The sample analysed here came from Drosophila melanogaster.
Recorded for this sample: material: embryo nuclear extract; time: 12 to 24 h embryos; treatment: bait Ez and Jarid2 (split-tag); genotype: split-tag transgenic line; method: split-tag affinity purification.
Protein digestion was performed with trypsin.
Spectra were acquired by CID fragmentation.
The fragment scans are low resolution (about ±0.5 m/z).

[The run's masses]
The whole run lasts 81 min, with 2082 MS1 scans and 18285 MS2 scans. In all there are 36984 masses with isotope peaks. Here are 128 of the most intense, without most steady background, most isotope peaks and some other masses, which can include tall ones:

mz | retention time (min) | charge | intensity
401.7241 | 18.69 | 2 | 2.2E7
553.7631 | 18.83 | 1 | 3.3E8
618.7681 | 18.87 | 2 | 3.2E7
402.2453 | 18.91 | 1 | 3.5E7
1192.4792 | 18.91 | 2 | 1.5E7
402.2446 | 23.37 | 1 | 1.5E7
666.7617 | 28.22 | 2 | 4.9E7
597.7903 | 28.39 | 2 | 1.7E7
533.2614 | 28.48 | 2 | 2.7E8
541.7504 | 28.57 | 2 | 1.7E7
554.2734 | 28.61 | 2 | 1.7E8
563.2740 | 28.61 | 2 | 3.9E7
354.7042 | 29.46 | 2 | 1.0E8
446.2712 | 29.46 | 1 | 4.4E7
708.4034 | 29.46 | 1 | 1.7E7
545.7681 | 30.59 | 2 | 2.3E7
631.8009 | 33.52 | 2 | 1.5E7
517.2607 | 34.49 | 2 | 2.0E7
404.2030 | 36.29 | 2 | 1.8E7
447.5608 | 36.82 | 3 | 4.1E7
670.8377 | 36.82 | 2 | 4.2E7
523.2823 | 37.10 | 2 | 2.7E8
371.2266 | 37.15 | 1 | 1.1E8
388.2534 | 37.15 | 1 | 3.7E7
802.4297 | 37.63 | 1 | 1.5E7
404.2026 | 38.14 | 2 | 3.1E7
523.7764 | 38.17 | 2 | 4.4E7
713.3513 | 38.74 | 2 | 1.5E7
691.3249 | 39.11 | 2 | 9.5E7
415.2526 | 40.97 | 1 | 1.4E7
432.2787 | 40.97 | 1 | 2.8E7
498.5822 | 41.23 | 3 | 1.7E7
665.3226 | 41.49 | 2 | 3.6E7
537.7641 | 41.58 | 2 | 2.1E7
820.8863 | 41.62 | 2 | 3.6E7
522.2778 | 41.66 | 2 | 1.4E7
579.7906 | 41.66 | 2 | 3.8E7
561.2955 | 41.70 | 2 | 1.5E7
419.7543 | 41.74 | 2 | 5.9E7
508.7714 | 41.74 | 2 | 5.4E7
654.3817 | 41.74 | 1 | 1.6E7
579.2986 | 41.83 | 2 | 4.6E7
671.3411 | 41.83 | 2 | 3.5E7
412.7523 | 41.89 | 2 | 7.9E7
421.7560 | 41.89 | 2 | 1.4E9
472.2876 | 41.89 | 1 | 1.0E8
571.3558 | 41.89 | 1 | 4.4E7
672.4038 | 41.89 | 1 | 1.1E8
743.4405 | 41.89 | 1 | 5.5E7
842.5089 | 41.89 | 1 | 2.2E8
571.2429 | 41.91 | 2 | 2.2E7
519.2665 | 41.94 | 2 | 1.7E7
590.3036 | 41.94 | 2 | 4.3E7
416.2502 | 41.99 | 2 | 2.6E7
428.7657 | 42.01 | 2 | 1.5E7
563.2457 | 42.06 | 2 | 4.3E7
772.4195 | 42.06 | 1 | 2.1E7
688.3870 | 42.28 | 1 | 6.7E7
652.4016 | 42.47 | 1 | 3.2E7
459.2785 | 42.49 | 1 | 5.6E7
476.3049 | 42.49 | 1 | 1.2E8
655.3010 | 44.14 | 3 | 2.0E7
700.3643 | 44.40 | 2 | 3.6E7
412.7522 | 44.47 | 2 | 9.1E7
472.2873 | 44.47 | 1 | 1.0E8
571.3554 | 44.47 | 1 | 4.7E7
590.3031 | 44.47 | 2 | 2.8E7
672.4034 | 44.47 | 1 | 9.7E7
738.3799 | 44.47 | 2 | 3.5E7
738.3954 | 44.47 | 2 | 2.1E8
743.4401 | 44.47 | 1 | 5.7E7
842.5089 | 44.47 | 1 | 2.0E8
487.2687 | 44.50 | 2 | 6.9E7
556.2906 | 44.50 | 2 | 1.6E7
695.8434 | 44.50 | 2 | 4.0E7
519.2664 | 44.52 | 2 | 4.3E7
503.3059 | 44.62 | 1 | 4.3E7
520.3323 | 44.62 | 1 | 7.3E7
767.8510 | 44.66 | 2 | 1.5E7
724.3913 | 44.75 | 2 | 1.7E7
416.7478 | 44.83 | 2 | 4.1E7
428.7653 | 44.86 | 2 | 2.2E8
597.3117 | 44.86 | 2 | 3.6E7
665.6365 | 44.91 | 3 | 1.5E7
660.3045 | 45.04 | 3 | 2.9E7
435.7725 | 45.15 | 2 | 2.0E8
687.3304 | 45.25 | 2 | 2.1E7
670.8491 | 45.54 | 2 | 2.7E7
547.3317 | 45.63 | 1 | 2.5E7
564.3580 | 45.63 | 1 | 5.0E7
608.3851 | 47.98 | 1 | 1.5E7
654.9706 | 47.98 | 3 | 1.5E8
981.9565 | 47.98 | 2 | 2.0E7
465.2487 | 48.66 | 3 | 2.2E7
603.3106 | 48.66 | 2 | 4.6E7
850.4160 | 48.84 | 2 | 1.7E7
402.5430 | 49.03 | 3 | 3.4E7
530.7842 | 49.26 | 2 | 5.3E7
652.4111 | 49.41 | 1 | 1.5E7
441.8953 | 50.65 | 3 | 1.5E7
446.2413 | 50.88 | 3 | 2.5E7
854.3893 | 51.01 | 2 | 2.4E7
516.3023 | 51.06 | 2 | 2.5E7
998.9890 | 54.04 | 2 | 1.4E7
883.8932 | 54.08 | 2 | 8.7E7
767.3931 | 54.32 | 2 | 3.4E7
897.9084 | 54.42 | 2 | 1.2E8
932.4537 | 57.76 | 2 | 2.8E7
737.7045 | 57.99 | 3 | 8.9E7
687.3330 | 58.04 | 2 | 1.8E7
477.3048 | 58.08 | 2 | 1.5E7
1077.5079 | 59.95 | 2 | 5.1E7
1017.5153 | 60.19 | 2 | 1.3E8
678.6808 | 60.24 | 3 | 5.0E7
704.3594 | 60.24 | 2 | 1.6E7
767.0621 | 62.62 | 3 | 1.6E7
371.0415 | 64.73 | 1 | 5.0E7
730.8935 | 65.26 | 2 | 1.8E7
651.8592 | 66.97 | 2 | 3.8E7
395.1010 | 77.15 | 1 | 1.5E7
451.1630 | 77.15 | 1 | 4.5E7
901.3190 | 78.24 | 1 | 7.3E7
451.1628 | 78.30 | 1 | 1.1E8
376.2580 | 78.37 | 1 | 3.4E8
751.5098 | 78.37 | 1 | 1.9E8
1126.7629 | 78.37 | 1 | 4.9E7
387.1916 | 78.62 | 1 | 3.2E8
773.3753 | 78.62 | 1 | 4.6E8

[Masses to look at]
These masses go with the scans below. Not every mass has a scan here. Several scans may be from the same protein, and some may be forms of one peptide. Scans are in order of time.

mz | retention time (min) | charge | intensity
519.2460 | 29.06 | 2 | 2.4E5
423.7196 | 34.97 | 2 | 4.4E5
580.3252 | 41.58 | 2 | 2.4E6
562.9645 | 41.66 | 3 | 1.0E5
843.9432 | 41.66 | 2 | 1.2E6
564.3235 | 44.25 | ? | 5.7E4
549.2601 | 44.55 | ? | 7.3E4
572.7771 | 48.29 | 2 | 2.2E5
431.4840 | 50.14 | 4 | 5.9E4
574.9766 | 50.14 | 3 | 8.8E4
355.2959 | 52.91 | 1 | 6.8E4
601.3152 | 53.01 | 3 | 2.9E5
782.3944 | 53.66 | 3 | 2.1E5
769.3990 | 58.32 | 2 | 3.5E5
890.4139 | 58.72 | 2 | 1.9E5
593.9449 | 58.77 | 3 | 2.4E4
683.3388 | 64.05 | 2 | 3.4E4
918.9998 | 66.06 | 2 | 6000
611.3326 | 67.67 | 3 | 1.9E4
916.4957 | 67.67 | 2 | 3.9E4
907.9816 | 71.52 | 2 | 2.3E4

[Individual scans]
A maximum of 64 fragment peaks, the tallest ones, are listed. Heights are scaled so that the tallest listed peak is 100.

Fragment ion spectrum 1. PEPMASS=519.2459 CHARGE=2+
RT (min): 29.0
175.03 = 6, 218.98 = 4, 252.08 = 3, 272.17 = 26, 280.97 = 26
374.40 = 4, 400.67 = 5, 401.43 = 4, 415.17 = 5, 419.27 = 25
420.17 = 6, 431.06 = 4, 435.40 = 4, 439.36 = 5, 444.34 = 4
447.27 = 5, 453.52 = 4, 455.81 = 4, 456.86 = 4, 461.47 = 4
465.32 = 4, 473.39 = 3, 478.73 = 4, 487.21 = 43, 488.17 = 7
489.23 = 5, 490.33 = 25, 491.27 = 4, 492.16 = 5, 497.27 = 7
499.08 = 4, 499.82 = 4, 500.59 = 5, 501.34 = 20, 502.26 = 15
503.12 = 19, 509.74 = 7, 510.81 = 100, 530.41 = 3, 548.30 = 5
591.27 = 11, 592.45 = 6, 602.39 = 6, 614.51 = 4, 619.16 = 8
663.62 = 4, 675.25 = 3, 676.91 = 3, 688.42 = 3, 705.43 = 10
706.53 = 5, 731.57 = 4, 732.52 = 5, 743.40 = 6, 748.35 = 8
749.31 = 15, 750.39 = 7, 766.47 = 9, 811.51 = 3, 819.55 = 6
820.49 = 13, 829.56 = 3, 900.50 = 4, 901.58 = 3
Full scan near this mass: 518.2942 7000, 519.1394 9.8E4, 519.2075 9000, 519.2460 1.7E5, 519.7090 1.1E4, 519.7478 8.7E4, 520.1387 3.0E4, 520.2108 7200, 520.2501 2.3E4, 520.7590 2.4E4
Fragment annotation: {"175.03": "y1 +R", "272.17": "y2 +P", "419.27": "y3 +F", "490.33": "y4 +A", "591.27": "y5 +T", "705.43": "y6 +N", "819.55": "y7 +N", "218.98": "b2 +M[+15.9949]A", "447.27": "b4 +NN", "548.30": "b5 +T", "619.16": "b6 +A", "766.47": "b7 +F", "688.42": "y6-NH3", "748.35": "b7-H2O", "749.31": "b7-NH3", "420.17": "y3 13C", "491.27": "y4 13C", "592.45": "y5 13C", "706.53": "y6 13C", "750.39": "b7-NH3 13C"}
Proposed peptides: {"M[+15.9949]ANNTAFPR": "confident, 99%"}
From: Jumonji, AT rich interactive domain protein 2 (Jarid2, Q9VT00)

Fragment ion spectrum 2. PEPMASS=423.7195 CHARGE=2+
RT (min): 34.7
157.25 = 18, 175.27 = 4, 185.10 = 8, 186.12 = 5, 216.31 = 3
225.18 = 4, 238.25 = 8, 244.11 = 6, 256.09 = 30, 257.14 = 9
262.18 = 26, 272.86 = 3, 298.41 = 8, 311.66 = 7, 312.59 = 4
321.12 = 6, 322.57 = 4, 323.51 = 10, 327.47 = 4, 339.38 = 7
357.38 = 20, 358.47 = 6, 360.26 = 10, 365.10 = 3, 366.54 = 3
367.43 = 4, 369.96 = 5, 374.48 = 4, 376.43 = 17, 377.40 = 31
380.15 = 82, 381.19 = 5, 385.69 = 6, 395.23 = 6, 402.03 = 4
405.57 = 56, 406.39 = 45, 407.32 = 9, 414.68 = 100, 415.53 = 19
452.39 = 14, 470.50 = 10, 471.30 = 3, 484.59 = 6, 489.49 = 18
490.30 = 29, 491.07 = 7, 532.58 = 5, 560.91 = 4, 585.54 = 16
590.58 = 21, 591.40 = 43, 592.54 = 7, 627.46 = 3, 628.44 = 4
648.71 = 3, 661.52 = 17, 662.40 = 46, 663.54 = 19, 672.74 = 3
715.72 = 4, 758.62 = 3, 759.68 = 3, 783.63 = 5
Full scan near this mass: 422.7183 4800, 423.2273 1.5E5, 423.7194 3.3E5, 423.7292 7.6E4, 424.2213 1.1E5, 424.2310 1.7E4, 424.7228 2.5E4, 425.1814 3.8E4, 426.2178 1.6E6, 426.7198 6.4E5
Fragment annotation: {"175.27": "y1 +R", "262.18": "y2 +S", "591.40": "y5 +EAE", "662.40": "y6 +A", "185.10": "b2 +AL", "256.09": "b3 +A", "585.54": "b6 +EAE", "238.25": "b3-H2O", "157.25": "a2 or y1-H2O", "414.68": "prec-H2O 2+", "592.54": "y5 13C", "663.54": "y6 13C"}
Proposed peptides: {"ALAEAESR": "unlikely, 35%", "SPAIDSTR": "unlikely, 5%", "something else": "possible, 60%"}
Another sequence also explains some of the peaks.
From: LD44094p (Dmel\CG11248, Q9VNZ7), if the peptide is right

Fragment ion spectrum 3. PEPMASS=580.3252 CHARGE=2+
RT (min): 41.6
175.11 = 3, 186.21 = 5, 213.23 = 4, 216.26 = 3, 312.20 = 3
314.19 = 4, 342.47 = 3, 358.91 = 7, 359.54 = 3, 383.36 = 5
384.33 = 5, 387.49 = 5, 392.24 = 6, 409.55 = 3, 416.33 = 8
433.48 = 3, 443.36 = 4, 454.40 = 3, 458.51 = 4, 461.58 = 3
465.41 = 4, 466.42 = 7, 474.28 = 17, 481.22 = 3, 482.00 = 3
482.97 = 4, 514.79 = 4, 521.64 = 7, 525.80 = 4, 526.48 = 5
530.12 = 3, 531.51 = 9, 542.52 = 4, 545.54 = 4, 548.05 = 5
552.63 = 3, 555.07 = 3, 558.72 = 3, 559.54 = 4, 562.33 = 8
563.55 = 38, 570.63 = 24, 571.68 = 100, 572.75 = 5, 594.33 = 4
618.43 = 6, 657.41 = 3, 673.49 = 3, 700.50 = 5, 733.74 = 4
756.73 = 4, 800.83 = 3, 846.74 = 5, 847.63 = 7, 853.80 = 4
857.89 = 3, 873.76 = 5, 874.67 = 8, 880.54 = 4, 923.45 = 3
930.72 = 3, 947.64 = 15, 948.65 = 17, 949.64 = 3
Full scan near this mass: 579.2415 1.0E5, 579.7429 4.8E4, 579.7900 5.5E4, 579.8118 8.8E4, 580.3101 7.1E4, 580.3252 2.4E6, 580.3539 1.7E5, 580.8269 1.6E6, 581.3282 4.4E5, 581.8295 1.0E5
Fragment annotation: {"175.11": "y1 +R", "387.49": "y3 +VL", "474.28": "y4 +S", "531.51": "y5 +G", "618.43": "y6 +S", "947.64": "y9 +TNN", "213.23": "b2 +VL", "314.19": "b3 +T", "542.52": "b5 +NN", "571.68": "prec-H2O 2+"}
Proposed peptides: {"VLTNNSGSVLR": "confident, 98%"}
From: Jumonji, AT rich interactive domain protein 2 (Jarid2, Q9VT00)

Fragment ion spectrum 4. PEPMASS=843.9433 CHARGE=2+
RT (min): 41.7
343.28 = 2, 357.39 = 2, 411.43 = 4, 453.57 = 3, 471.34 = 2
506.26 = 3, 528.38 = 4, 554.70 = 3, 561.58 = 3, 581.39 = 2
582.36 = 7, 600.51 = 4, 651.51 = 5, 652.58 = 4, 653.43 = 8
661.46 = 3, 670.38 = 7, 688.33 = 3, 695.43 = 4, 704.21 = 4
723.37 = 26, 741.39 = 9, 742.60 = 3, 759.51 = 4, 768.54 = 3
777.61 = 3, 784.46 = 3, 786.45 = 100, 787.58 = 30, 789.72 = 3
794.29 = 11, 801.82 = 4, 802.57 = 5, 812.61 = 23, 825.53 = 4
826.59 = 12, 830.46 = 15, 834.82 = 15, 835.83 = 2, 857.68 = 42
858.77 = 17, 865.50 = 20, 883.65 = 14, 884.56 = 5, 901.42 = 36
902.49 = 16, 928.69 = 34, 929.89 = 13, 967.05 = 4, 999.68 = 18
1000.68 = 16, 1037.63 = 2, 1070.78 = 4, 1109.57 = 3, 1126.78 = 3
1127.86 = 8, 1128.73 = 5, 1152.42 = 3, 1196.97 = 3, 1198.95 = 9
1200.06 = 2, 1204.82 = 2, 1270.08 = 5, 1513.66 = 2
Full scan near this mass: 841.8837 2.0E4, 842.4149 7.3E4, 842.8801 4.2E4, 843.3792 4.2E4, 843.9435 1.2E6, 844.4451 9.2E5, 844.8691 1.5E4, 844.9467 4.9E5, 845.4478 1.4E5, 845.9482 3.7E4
Fragment annotation: {"561.58": "y5", "786.45": "y8 +PGA", "857.68": "y9 +A", "928.69": "y10 +A", "999.68": "y11 +A", "1070.78": "y12 +A", "1127.86": "y13 +G", "1198.95": "y14 +A", "688.33": "b9", "759.51": "b10 +A", "830.46": "b11 +A", "901.42": "b12 +A", "1126.78": "b15 +PGA", "768.54": "y8-H2O", "471.34": "b6-H2O", "670.38": "b9-H2O", "741.39": "b10-H2O", "812.61": "b11-H2O", "883.65": "b12-H2O", "1037.63": "b14-H2O", "802.57": "a11", "834.82": "prec-H2O 2+", "787.58": "y8 13C", "858.77": "y9 13C", "884.56": "b12-H2O 13C", "902.49": "b12 13C", "1128.73": "y13 13C", "1200.06": "y14 13C"}
Proposed peptides: {"ASTSAAAGAAAAPGASSLVR": "confident, 99%"}
From: Jumonji, AT rich interactive domain protein 2 (Jarid2, Q9VT00)

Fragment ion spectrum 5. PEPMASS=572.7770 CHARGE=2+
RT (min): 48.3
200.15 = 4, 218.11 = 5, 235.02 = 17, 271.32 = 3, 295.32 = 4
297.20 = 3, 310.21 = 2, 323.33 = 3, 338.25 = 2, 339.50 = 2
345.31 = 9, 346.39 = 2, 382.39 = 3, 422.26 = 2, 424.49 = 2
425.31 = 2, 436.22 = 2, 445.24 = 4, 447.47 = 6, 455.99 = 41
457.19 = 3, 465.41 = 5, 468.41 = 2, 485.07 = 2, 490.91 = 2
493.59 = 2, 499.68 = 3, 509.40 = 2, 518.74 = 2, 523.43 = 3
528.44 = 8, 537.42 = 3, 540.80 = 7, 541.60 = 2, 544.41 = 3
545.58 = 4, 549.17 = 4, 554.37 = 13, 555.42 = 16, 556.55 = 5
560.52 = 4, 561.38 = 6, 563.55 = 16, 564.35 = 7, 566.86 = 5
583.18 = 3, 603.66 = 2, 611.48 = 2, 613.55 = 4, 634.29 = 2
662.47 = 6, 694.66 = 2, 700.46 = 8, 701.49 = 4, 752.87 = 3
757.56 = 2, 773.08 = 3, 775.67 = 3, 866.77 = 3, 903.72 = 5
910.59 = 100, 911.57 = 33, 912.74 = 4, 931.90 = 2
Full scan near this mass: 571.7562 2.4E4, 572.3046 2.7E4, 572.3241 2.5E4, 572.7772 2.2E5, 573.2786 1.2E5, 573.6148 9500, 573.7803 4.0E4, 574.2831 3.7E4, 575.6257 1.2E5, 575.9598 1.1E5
Fragment annotation: {"338.25": "y2 +YR", "700.46": "y5 +SQF", "910.59": "y7 +PL", "455.99": "y7 2+", "235.02": "b2 +SM[+15.9949]", "445.24": "b4 +PL", "563.55": "prec-H2O 2+", "701.49": "y5 13C", "911.57": "y7 13C"}
Proposed peptides: {"SM[+15.9949]PLSQFYR": "likely, 65%", "something else": "unlikely, 35%"}
From: Jumonji, AT rich interactive domain protein 2 (Jarid2, Q9VT00), if the peptide is right

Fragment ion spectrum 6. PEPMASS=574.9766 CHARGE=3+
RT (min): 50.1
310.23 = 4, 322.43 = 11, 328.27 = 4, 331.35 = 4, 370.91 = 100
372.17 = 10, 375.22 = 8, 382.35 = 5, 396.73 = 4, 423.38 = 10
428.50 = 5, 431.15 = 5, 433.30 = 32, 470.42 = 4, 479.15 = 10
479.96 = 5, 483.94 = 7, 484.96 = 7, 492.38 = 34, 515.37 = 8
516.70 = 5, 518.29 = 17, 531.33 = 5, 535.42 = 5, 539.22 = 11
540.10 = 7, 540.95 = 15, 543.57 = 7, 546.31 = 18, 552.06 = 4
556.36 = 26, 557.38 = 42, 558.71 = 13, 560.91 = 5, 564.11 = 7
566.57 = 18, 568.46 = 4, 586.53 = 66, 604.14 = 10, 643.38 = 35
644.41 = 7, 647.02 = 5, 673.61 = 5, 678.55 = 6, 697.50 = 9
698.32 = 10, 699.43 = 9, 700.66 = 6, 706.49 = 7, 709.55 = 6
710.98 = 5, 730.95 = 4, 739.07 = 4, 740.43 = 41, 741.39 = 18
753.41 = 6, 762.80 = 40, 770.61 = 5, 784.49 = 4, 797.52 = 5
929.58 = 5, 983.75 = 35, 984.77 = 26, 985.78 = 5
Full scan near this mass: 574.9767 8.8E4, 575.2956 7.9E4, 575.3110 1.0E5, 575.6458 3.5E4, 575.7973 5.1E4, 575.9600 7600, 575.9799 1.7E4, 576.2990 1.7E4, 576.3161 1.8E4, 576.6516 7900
Fragment annotation: {"546.31": "y4", "643.38": "y5 +P", "322.43": "y5 2+", "740.43": "y6 +P", "370.91": "y6 2+", "762.80": "y13 2+", "556.36": "b5", "983.75": "b9", "492.38": "b9 2+", "540.95": "b10 2+ +P", "647.02": "b12 2+ +PD", "710.98": "b13 2+ +Q", "423.38": "b4-H2O", "644.41": "y5 13C", "741.39": "y6 13C", "984.77": "b9 13C"}
Proposed peptides: {"AKIQDKEGIPPDQQR": "probable, 95%"}
From: Ubiquitin-ribosomal protein eL40 fusion protein (RpL40, P18101) (or a close relative)

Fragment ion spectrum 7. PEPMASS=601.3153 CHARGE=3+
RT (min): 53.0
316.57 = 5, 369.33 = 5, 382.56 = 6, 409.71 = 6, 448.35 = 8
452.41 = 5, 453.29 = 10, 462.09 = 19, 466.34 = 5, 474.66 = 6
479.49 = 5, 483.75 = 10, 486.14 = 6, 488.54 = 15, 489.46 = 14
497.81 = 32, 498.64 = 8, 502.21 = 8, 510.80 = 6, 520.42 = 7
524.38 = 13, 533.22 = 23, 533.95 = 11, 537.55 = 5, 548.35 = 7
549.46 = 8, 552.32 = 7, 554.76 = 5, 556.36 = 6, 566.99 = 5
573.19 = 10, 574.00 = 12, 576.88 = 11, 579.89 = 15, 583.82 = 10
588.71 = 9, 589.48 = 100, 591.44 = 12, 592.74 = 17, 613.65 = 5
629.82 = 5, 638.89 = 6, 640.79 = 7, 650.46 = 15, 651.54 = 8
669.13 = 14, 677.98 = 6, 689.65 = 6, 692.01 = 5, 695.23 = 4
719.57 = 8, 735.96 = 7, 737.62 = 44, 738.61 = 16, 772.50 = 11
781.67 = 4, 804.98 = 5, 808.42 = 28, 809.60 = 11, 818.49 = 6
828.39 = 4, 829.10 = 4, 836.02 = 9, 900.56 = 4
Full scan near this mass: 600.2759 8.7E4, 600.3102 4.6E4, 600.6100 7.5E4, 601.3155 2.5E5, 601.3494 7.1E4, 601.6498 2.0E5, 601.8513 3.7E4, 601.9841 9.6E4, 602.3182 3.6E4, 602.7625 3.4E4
Fragment annotation: {"448.35": "y4", "549.46": "y5 +T", "650.46": "y6 +T", "737.62": "y7 +S", "554.76": "y11 2+", "533.22": "b11 2+", "576.88": "b12 2+ +S", "677.98": "b14 2+ +TT", "453.29": "b9-H2O 2+", "497.81": "y10 2+ or b10 2+", "589.48": "y12-H2O 2+ or b6-H2O", "719.57": "b15-H2O 2+ or y7-H2O", "808.42": "y8 or b8", "738.61": "y7 13C"}
Proposed peptides: {"TLLHAASNDAASTTTSLK": "confident, 99%"}
From: Jumonji, AT rich interactive domain protein 2 (Jarid2, Q9VT00)

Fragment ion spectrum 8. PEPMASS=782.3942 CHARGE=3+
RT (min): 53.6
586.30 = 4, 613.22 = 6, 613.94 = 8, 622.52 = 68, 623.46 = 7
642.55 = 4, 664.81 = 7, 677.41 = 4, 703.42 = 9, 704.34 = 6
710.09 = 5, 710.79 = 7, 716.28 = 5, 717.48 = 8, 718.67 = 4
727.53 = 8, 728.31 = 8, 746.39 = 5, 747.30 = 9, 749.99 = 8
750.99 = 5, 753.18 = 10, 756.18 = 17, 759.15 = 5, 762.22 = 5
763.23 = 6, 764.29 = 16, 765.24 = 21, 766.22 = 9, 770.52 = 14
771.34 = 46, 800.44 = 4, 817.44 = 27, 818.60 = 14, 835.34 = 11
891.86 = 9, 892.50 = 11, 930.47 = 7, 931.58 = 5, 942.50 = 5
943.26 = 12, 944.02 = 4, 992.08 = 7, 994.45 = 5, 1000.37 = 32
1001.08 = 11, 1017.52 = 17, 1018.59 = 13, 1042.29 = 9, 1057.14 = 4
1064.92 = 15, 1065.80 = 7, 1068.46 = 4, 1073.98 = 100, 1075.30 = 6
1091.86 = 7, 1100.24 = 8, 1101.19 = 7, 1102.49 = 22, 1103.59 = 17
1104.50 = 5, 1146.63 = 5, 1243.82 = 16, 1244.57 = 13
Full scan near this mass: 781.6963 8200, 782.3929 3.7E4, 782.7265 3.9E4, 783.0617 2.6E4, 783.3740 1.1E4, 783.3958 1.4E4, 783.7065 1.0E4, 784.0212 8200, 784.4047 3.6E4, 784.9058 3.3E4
Fragment annotation: {"703.42": "y6", "817.44": "y7 +N", "930.47": "y8 +L", "1017.52": "y9 +S", "1146.63": "y10 +E", "622.52": "y11 2+ +P", "727.53": "y13 2+ +PL", "835.34": "y15 2+ +SK", "891.86": "y16 2+ +N", "942.50": "y17 2+ +T", "1000.37": "y18 2+ +D", "1073.98": "y19 2+ +M[+15.9949]", "764.29": "b7", "1102.49": "b10 +KPL", "664.81": "b12 2+ +PE", "765.24": "b14 2+ +SL", "1100.24": "b20 2+", "800.44": "y7-NH3", "747.30": "b7-NH3", "818.60": "y7 13C", "931.58": "y8 13C", "1018.59": "y9 13C", "1103.59": "b10 13C"}
Proposed peptides: {"AQM[+15.9949]DTNSKPLPESLNTNELVK": "confident, 99%"}
From: Jumonji, AT rich interactive domain protein 2 (Jarid2, Q9VT00)

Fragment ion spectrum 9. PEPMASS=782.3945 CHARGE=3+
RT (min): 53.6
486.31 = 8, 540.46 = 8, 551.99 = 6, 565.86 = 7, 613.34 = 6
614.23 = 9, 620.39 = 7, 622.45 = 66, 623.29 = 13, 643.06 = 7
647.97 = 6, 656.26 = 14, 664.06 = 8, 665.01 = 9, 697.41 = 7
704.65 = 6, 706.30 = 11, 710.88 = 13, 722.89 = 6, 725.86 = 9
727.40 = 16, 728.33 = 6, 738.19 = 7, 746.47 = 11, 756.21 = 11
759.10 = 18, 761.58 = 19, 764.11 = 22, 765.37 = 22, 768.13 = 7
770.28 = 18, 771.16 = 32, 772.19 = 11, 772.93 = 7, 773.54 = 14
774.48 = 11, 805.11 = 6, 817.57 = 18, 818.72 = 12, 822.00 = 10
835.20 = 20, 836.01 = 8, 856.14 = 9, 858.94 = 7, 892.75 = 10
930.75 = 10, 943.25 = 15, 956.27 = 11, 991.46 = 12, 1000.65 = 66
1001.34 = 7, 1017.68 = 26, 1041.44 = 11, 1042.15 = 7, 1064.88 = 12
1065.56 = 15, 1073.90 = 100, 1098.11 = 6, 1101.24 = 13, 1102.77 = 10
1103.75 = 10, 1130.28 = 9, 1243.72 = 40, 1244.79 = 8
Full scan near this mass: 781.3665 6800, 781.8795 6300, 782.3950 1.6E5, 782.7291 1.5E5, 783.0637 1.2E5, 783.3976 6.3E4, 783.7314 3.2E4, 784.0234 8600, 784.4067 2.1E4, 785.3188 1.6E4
Same precursor as scan 8 and at about the same time. Shared peaks include that scan's b14 2+, y7, y8, y9, y11 2+, y13 2+, y15 2+ and y19 2+.
Fragment annotation: {"817.57": "y7", "930.75": "y8 +L", "1017.68": "y9 +S", "1243.72": "y11 +PE", "622.45": "y11 2+", "727.40": "y13 2+ +PL", "835.20": "y15 2+ +SK", "1073.90": "y19 2+", "759.10": "y20 3+ +Q", "1102.77": "b10", "551.99": "b10 2+", "665.01": "b12 2+ +PE", "765.37": "b14 2+ +SL", "822.00": "b15 2+ +N", "818.72": "y7 13C", "1244.79": "y11 13C"}
Proposed peptides: {"AQM[+15.9949]DTNSKPLPESLNTNELVK": "probable, 90%"}
From: Jumonji, AT rich interactive domain protein 2 (Jarid2, Q9VT00)

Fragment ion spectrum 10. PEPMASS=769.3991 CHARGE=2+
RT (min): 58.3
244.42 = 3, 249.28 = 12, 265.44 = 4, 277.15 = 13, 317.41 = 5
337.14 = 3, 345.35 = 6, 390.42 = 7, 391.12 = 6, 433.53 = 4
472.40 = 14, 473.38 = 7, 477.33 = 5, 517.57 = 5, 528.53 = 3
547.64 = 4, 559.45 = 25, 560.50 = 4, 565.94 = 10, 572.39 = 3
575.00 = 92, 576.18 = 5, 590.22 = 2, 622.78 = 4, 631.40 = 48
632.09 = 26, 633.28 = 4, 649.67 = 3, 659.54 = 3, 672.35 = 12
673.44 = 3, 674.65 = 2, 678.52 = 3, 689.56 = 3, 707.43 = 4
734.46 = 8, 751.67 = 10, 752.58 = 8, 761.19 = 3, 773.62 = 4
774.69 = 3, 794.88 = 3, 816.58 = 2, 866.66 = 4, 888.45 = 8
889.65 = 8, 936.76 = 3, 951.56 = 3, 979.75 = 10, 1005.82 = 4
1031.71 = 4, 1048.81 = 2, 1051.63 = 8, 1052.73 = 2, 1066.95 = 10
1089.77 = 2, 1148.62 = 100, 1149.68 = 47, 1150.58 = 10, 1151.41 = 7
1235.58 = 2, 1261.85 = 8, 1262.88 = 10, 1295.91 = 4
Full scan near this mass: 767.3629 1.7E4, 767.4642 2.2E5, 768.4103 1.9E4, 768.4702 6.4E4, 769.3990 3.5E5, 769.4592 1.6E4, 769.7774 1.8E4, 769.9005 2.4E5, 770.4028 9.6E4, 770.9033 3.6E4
Fragment annotation: {"472.40": "y4", "559.45": "y5 +S", "672.35": "y6 +L", "773.62": "y7 +T", "888.45": "y8 +D", "1051.63": "y9 +Y", "1148.62": "y10 +P", "575.00": "y10 2+", "1261.85": "y11 +L", "631.40": "y11 2+", "277.15": "b2 +YL", "390.42": "b3 +L", "866.66": "b7", "979.75": "b8 +L", "565.94": "y10-H2O 2+", "1048.81": "b9-H2O", "249.28": "a2", "560.50": "y5 13C", "673.44": "y6 13C", "774.69": "y7 13C", "1052.73": "y9 13C", "1149.68": "y10 13C"}
Proposed peptides: {"YLLPYDTLSPAER": "confident, 99%"}
From: Jumonji, AT rich interactive domain protein 2 (Jarid2, Q9VT00)

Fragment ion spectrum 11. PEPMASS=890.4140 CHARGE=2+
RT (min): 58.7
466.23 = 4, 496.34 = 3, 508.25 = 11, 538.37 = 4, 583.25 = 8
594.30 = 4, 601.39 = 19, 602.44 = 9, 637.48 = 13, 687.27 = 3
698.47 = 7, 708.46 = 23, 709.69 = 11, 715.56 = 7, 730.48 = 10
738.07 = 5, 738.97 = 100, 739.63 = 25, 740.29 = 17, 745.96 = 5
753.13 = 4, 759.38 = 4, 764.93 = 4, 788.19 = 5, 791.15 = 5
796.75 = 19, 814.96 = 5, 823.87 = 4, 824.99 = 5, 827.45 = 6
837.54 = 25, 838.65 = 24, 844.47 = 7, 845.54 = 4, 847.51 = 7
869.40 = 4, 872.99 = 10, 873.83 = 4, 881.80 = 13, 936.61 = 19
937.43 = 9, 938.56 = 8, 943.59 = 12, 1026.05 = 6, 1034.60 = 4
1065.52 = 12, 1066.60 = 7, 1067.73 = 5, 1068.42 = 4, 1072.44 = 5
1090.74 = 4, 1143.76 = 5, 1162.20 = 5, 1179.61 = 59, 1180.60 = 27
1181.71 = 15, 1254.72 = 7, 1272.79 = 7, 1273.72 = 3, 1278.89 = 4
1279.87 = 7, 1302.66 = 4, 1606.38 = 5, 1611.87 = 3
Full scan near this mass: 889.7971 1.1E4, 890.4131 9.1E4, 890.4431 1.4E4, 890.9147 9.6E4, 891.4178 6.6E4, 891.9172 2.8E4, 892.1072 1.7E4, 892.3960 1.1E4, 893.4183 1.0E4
Fragment annotation: {"508.25": "y3 +FWR", "637.48": "y4 +E", "708.46": "y5 +A", "837.54": "y6 +E", "936.61": "y7 +V", "1065.52": "y8 +E", "1179.61": "y9 +N", "738.97": "y12 2+ +PTV", "796.75": "y13 2+ +D", "601.39": "b6", "715.56": "b7 +N", "844.47": "b8 +E", "943.59": "b9 +V", "1143.76": "b11 +EA", "1272.79": "b12 +E", "698.47": "b7-NH3", "827.45": "b8-NH3", "1254.72": "b12-H2O", "881.80": "prec-H2O 2+", "602.44": "b6 13C", "845.54": "b8 13C", "937.43": "y7 13C", "1066.60": "y8 13C", "1180.60": "y9 13C", "1273.72": "b12 13C"}
Proposed peptides: {"STDPTVNEVEAEFWR": "confident, 99%"}
From: Jumonji, AT rich interactive domain protein 2 (Jarid2, Q9VT00)

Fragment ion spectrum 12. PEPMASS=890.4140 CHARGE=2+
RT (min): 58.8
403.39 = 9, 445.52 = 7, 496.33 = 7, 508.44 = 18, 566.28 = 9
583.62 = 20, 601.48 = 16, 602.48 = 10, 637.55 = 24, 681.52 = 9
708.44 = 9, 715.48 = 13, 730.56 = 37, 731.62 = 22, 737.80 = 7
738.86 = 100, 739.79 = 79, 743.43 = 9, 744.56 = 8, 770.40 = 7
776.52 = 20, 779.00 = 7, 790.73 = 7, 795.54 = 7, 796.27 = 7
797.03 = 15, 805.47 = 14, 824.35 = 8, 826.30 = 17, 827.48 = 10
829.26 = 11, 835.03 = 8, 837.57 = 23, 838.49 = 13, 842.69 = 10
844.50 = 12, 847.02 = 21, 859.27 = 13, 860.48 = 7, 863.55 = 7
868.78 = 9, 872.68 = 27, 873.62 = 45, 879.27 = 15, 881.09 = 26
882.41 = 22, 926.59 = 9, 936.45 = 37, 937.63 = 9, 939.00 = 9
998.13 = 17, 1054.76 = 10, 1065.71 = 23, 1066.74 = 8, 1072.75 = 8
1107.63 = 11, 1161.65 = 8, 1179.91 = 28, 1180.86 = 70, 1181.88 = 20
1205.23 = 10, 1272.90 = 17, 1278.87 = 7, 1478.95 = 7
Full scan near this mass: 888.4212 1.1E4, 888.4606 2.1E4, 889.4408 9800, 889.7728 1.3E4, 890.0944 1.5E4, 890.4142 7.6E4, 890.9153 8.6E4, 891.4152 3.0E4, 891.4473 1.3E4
The same precursor as scan 11 and at about the same time. Shared peaks include scan 11's b8, y3, y4, y5, y6, y7, y8 and y12 2+.
Fragment annotation: {"508.44": "y3 +FWR", "637.55": "y4 +E", "708.44": "y5 +A", "837.57": "y6 +E", "936.45": "y7 +V", "1065.71": "y8 +E", "1278.87": "y10 +VN", "738.86": "y12 2+ +PT", "847.02": "y14 2+ +TD", "601.48": "b6", "715.48": "b7 +N", "844.50": "b8 +E", "1072.75": "b10 +VE", "1161.65": "y9-H2O", "926.59": "b9-NH3", "838.49": "y6 13C", "937.63": "y7 13C", "1066.74": "y8 13C"}
Proposed peptides: {"STDPTVNEVEAEFWR": "confident, 99%"}
From: Jumonji, AT rich interactive domain protein 2 (Jarid2, Q9VT00)

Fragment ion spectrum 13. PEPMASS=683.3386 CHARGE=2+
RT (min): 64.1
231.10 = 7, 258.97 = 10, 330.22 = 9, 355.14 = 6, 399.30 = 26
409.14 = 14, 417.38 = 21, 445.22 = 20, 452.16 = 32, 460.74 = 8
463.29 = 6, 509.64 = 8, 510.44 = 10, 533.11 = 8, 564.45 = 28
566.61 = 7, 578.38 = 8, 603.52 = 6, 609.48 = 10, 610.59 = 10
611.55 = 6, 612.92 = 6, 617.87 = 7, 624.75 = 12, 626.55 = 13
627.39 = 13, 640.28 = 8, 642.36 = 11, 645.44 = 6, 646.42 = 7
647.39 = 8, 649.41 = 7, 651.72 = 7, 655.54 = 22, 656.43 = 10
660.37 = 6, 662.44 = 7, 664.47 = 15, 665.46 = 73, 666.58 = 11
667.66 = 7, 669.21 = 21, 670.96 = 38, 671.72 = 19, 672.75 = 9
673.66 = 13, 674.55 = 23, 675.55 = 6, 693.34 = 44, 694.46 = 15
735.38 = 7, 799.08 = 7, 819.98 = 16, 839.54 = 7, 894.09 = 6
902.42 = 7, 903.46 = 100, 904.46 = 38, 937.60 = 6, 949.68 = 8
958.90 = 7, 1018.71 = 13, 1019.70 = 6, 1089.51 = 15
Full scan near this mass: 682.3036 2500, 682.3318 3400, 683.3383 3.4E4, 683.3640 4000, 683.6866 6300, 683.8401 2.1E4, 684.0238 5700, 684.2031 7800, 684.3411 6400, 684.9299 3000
Fragment annotation: {"417.38": "y3 +IER", "564.45": "y4 +F", "693.34": "y5 +E", "903.46": "y7 +PI", "452.16": "y7 2+", "1018.71": "y8 +D", "1089.51": "y9 +A", "463.29": "b4", "949.68": "b8", "399.30": "y3-H2O", "330.22": "b3-H2O", "445.22": "b4-H2O", "655.54": "b6-H2O", "645.44": "a6", "674.55": "prec-H2O 2+", "656.43": "b6-H2O 13C", "694.46": "y5 13C", "904.46": "y7 13C", "1019.70": "y8 13C"}
Proposed peptides: {"EFADPIEFIER": "confident, 99%"}
From: Jumonji, AT rich interactive domain protein 2 (Jarid2, Q9VT00)

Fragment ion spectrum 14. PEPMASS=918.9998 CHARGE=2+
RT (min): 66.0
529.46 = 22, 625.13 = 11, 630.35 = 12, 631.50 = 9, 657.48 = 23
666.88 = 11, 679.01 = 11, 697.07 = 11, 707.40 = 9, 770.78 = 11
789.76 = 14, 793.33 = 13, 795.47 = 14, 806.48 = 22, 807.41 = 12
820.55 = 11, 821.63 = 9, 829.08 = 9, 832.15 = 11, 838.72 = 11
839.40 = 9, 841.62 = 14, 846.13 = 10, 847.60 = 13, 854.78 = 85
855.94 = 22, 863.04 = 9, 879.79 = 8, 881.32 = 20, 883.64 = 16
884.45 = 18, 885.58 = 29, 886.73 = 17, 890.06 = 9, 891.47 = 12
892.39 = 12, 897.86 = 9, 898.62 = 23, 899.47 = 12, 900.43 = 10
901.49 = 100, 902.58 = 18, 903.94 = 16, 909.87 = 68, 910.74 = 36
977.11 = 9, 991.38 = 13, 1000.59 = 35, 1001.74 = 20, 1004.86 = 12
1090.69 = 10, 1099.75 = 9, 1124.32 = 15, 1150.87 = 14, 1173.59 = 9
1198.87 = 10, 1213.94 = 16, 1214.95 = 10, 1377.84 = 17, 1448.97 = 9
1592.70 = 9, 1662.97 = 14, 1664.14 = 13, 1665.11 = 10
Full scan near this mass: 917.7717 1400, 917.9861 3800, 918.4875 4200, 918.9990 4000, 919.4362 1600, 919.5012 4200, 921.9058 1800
Fragment annotation: {"529.46": "y4", "657.48": "y5 +Q", "885.58": "y7 +DI", "1000.59": "y8 +D", "1099.75": "y9 +V", "1662.97": "b14", "820.55": "b7-NH3", "909.87": "prec-H2O 2+", "886.73": "y7 13C", "1001.74": "y8 13C", "1664.14": "b14 13C"}
Proposed peptides: {"LIYAYNVDDIQQLIR": "confident, 99%"}
From: Jumonji, AT rich interactive domain protein 2 (Jarid2, Q9VT00)

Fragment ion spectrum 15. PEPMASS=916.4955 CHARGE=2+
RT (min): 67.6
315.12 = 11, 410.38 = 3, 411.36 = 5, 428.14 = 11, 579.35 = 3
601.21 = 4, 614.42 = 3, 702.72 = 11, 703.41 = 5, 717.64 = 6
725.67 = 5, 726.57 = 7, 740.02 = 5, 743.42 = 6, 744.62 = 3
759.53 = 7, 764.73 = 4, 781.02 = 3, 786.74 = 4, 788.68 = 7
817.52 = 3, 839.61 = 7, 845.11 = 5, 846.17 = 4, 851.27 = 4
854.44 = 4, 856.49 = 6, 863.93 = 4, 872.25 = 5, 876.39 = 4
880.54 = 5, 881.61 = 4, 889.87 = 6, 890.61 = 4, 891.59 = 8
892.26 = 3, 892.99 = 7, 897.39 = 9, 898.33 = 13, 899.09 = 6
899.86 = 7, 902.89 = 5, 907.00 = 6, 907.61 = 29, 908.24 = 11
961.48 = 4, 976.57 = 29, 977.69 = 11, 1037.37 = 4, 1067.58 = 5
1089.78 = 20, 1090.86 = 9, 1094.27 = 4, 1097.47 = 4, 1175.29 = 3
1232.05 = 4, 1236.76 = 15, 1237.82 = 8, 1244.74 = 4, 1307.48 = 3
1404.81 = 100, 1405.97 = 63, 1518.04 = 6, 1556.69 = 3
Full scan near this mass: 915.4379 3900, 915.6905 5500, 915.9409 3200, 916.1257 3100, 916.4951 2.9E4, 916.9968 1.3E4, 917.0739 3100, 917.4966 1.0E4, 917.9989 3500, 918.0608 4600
Fragment annotation: {"976.57": "y9", "1089.78": "y10 +I", "1236.76": "y11 +F", "1404.81": "y13 +PA", "702.72": "y13 2+", "1518.04": "y14 +L", "759.53": "y14 2+", "315.12": "b3 +QDA", "428.14": "b4 +L", "743.42": "b7 +PAF", "856.49": "b8 +I", "1244.74": "b12", "410.38": "b4-H2O", "411.36": "b4-NH3", "579.35": "b6-NH3", "839.61": "b8-NH3", "907.61": "prec-H2O 2+", "908.24": "prec-NH3 2+", "744.62": "b7 13C", "977.69": "y9 13C", "1090.86": "y10 13C", "1237.82": "y11 13C", "1405.97": "y13 13C"}
Proposed peptides: {"QDALPAFISTAESLQIK": "confident, 99%"}
From: Isoform 62.3 of Modifier of mdg4 (mod(mdg4), Q86B87-4) (or a close relative)

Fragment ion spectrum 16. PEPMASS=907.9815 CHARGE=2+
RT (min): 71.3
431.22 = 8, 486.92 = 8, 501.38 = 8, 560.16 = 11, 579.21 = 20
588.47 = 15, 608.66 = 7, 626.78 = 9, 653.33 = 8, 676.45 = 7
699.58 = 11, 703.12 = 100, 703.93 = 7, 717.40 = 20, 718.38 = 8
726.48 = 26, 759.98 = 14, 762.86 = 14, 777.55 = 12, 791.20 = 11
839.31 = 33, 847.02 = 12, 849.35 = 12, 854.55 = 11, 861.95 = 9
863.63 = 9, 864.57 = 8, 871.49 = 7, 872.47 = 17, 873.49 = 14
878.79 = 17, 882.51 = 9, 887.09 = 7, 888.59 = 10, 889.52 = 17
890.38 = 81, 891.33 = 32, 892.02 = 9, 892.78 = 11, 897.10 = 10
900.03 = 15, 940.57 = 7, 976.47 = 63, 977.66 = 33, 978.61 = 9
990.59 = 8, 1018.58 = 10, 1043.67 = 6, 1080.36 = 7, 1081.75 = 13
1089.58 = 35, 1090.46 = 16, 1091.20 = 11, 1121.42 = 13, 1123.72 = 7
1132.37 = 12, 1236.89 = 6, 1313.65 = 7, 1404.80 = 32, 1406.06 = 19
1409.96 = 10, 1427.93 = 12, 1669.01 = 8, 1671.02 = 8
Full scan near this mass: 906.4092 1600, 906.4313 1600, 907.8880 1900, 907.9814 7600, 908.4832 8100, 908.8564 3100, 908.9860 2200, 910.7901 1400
Compared with scan 15, the neutral mass is about 17.03 Da lighter. The peaks in common include scan 15's y9, y10, y11, y13 and y13 2+. Moved by the same mass: scan 15's b7 to 726.48, b8 to 839.31.
Fragment annotation: {"501.38": "y4", "588.47": "y5 +S", "717.40": "y6 +E", "889.52": "y8 +TA", "976.47": "y9 +S", "1089.58": "y10 +I", "1236.89": "y11 +F", "1404.80": "y13 +PA", "703.12": "y13 2+", "579.21": "b6", "726.48": "b7 +F", "839.31": "b8 +I", "1427.93": "b14", "1669.01": "b16 +QI", "871.49": "y8-H2O", "872.47": "y8-NH3", "1080.36": "b11-H2O", "718.38": "y6 13C", "977.66": "y9 13C", "1090.46": "y10 13C"}
Proposed peptides: {"[-17.0265]-QDALPAFISTAESLQIK": "confident, 99%"}
From: Isoform 62.3 of Modifier of mdg4 (mod(mdg4), Q86B87-4) (or a close relative)

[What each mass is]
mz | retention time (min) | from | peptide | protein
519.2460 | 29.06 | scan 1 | M[+15.9949]ANNTAFPR | Jarid2
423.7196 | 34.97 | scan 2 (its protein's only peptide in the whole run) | ALAEAESR (only a guess) | LD44094p (Q9VNZ7), if the peptide is right (rests on one peptide)
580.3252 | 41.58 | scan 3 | VLTNNSGSVLR | Jarid2
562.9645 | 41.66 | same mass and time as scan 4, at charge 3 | ASTSAAAGAAAAPGASSLVR | Jarid2
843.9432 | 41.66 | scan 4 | ASTSAAAGAAAAPGASSLVR | Jarid2
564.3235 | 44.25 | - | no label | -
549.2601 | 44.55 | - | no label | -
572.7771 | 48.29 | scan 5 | SM[+15.9949]PLSQFYR (uncertain) | Jarid2, if the peptide is right
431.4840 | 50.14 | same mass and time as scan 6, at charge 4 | AKIQDKEGIPPDQQR | RpL40 (or a close relative)
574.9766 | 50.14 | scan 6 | AKIQDKEGIPPDQQR | RpL40 (or a close relative)
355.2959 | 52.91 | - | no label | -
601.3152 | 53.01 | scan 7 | TLLHAASNDAASTTTSLK | Jarid2
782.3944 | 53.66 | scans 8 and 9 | AQM[+15.9949]DTNSKPLPESLNTNELVK | Jarid2
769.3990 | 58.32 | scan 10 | YLLPYDTLSPAER | Jarid2
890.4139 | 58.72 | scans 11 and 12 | STDPTVNEVEAEFWR | Jarid2
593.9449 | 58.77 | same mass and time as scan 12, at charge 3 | STDPTVNEVEAEFWR | Jarid2
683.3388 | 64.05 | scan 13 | EFADPIEFIER | Jarid2
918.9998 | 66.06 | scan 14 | LIYAYNVDDIQQLIR | Jarid2
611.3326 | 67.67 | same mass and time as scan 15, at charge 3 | QDALPAFISTAESLQIK | mod(mdg4) (or a close relative)
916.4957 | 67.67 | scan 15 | QDALPAFISTAESLQIK | mod(mdg4) (or a close relative)
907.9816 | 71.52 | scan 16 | [-17.0265]-QDALPAFISTAESLQIK | mod(mdg4) (or a close relative)

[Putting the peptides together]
- Scans 1, 3, 4, 7, 8, 9, 10, 11, 12, 13 and 14: 9 peptides of Jumonji, AT rich interactive domain protein 2 (Jarid2, Q9VT00). These scans cover residues 1622-1660, 1665-1684, 1723-1731, 1750-1760, 1888-1900, 1983-1997, 2043-2053 and 2322-2336 of its 2351 residues. Scan 5 may belong here too.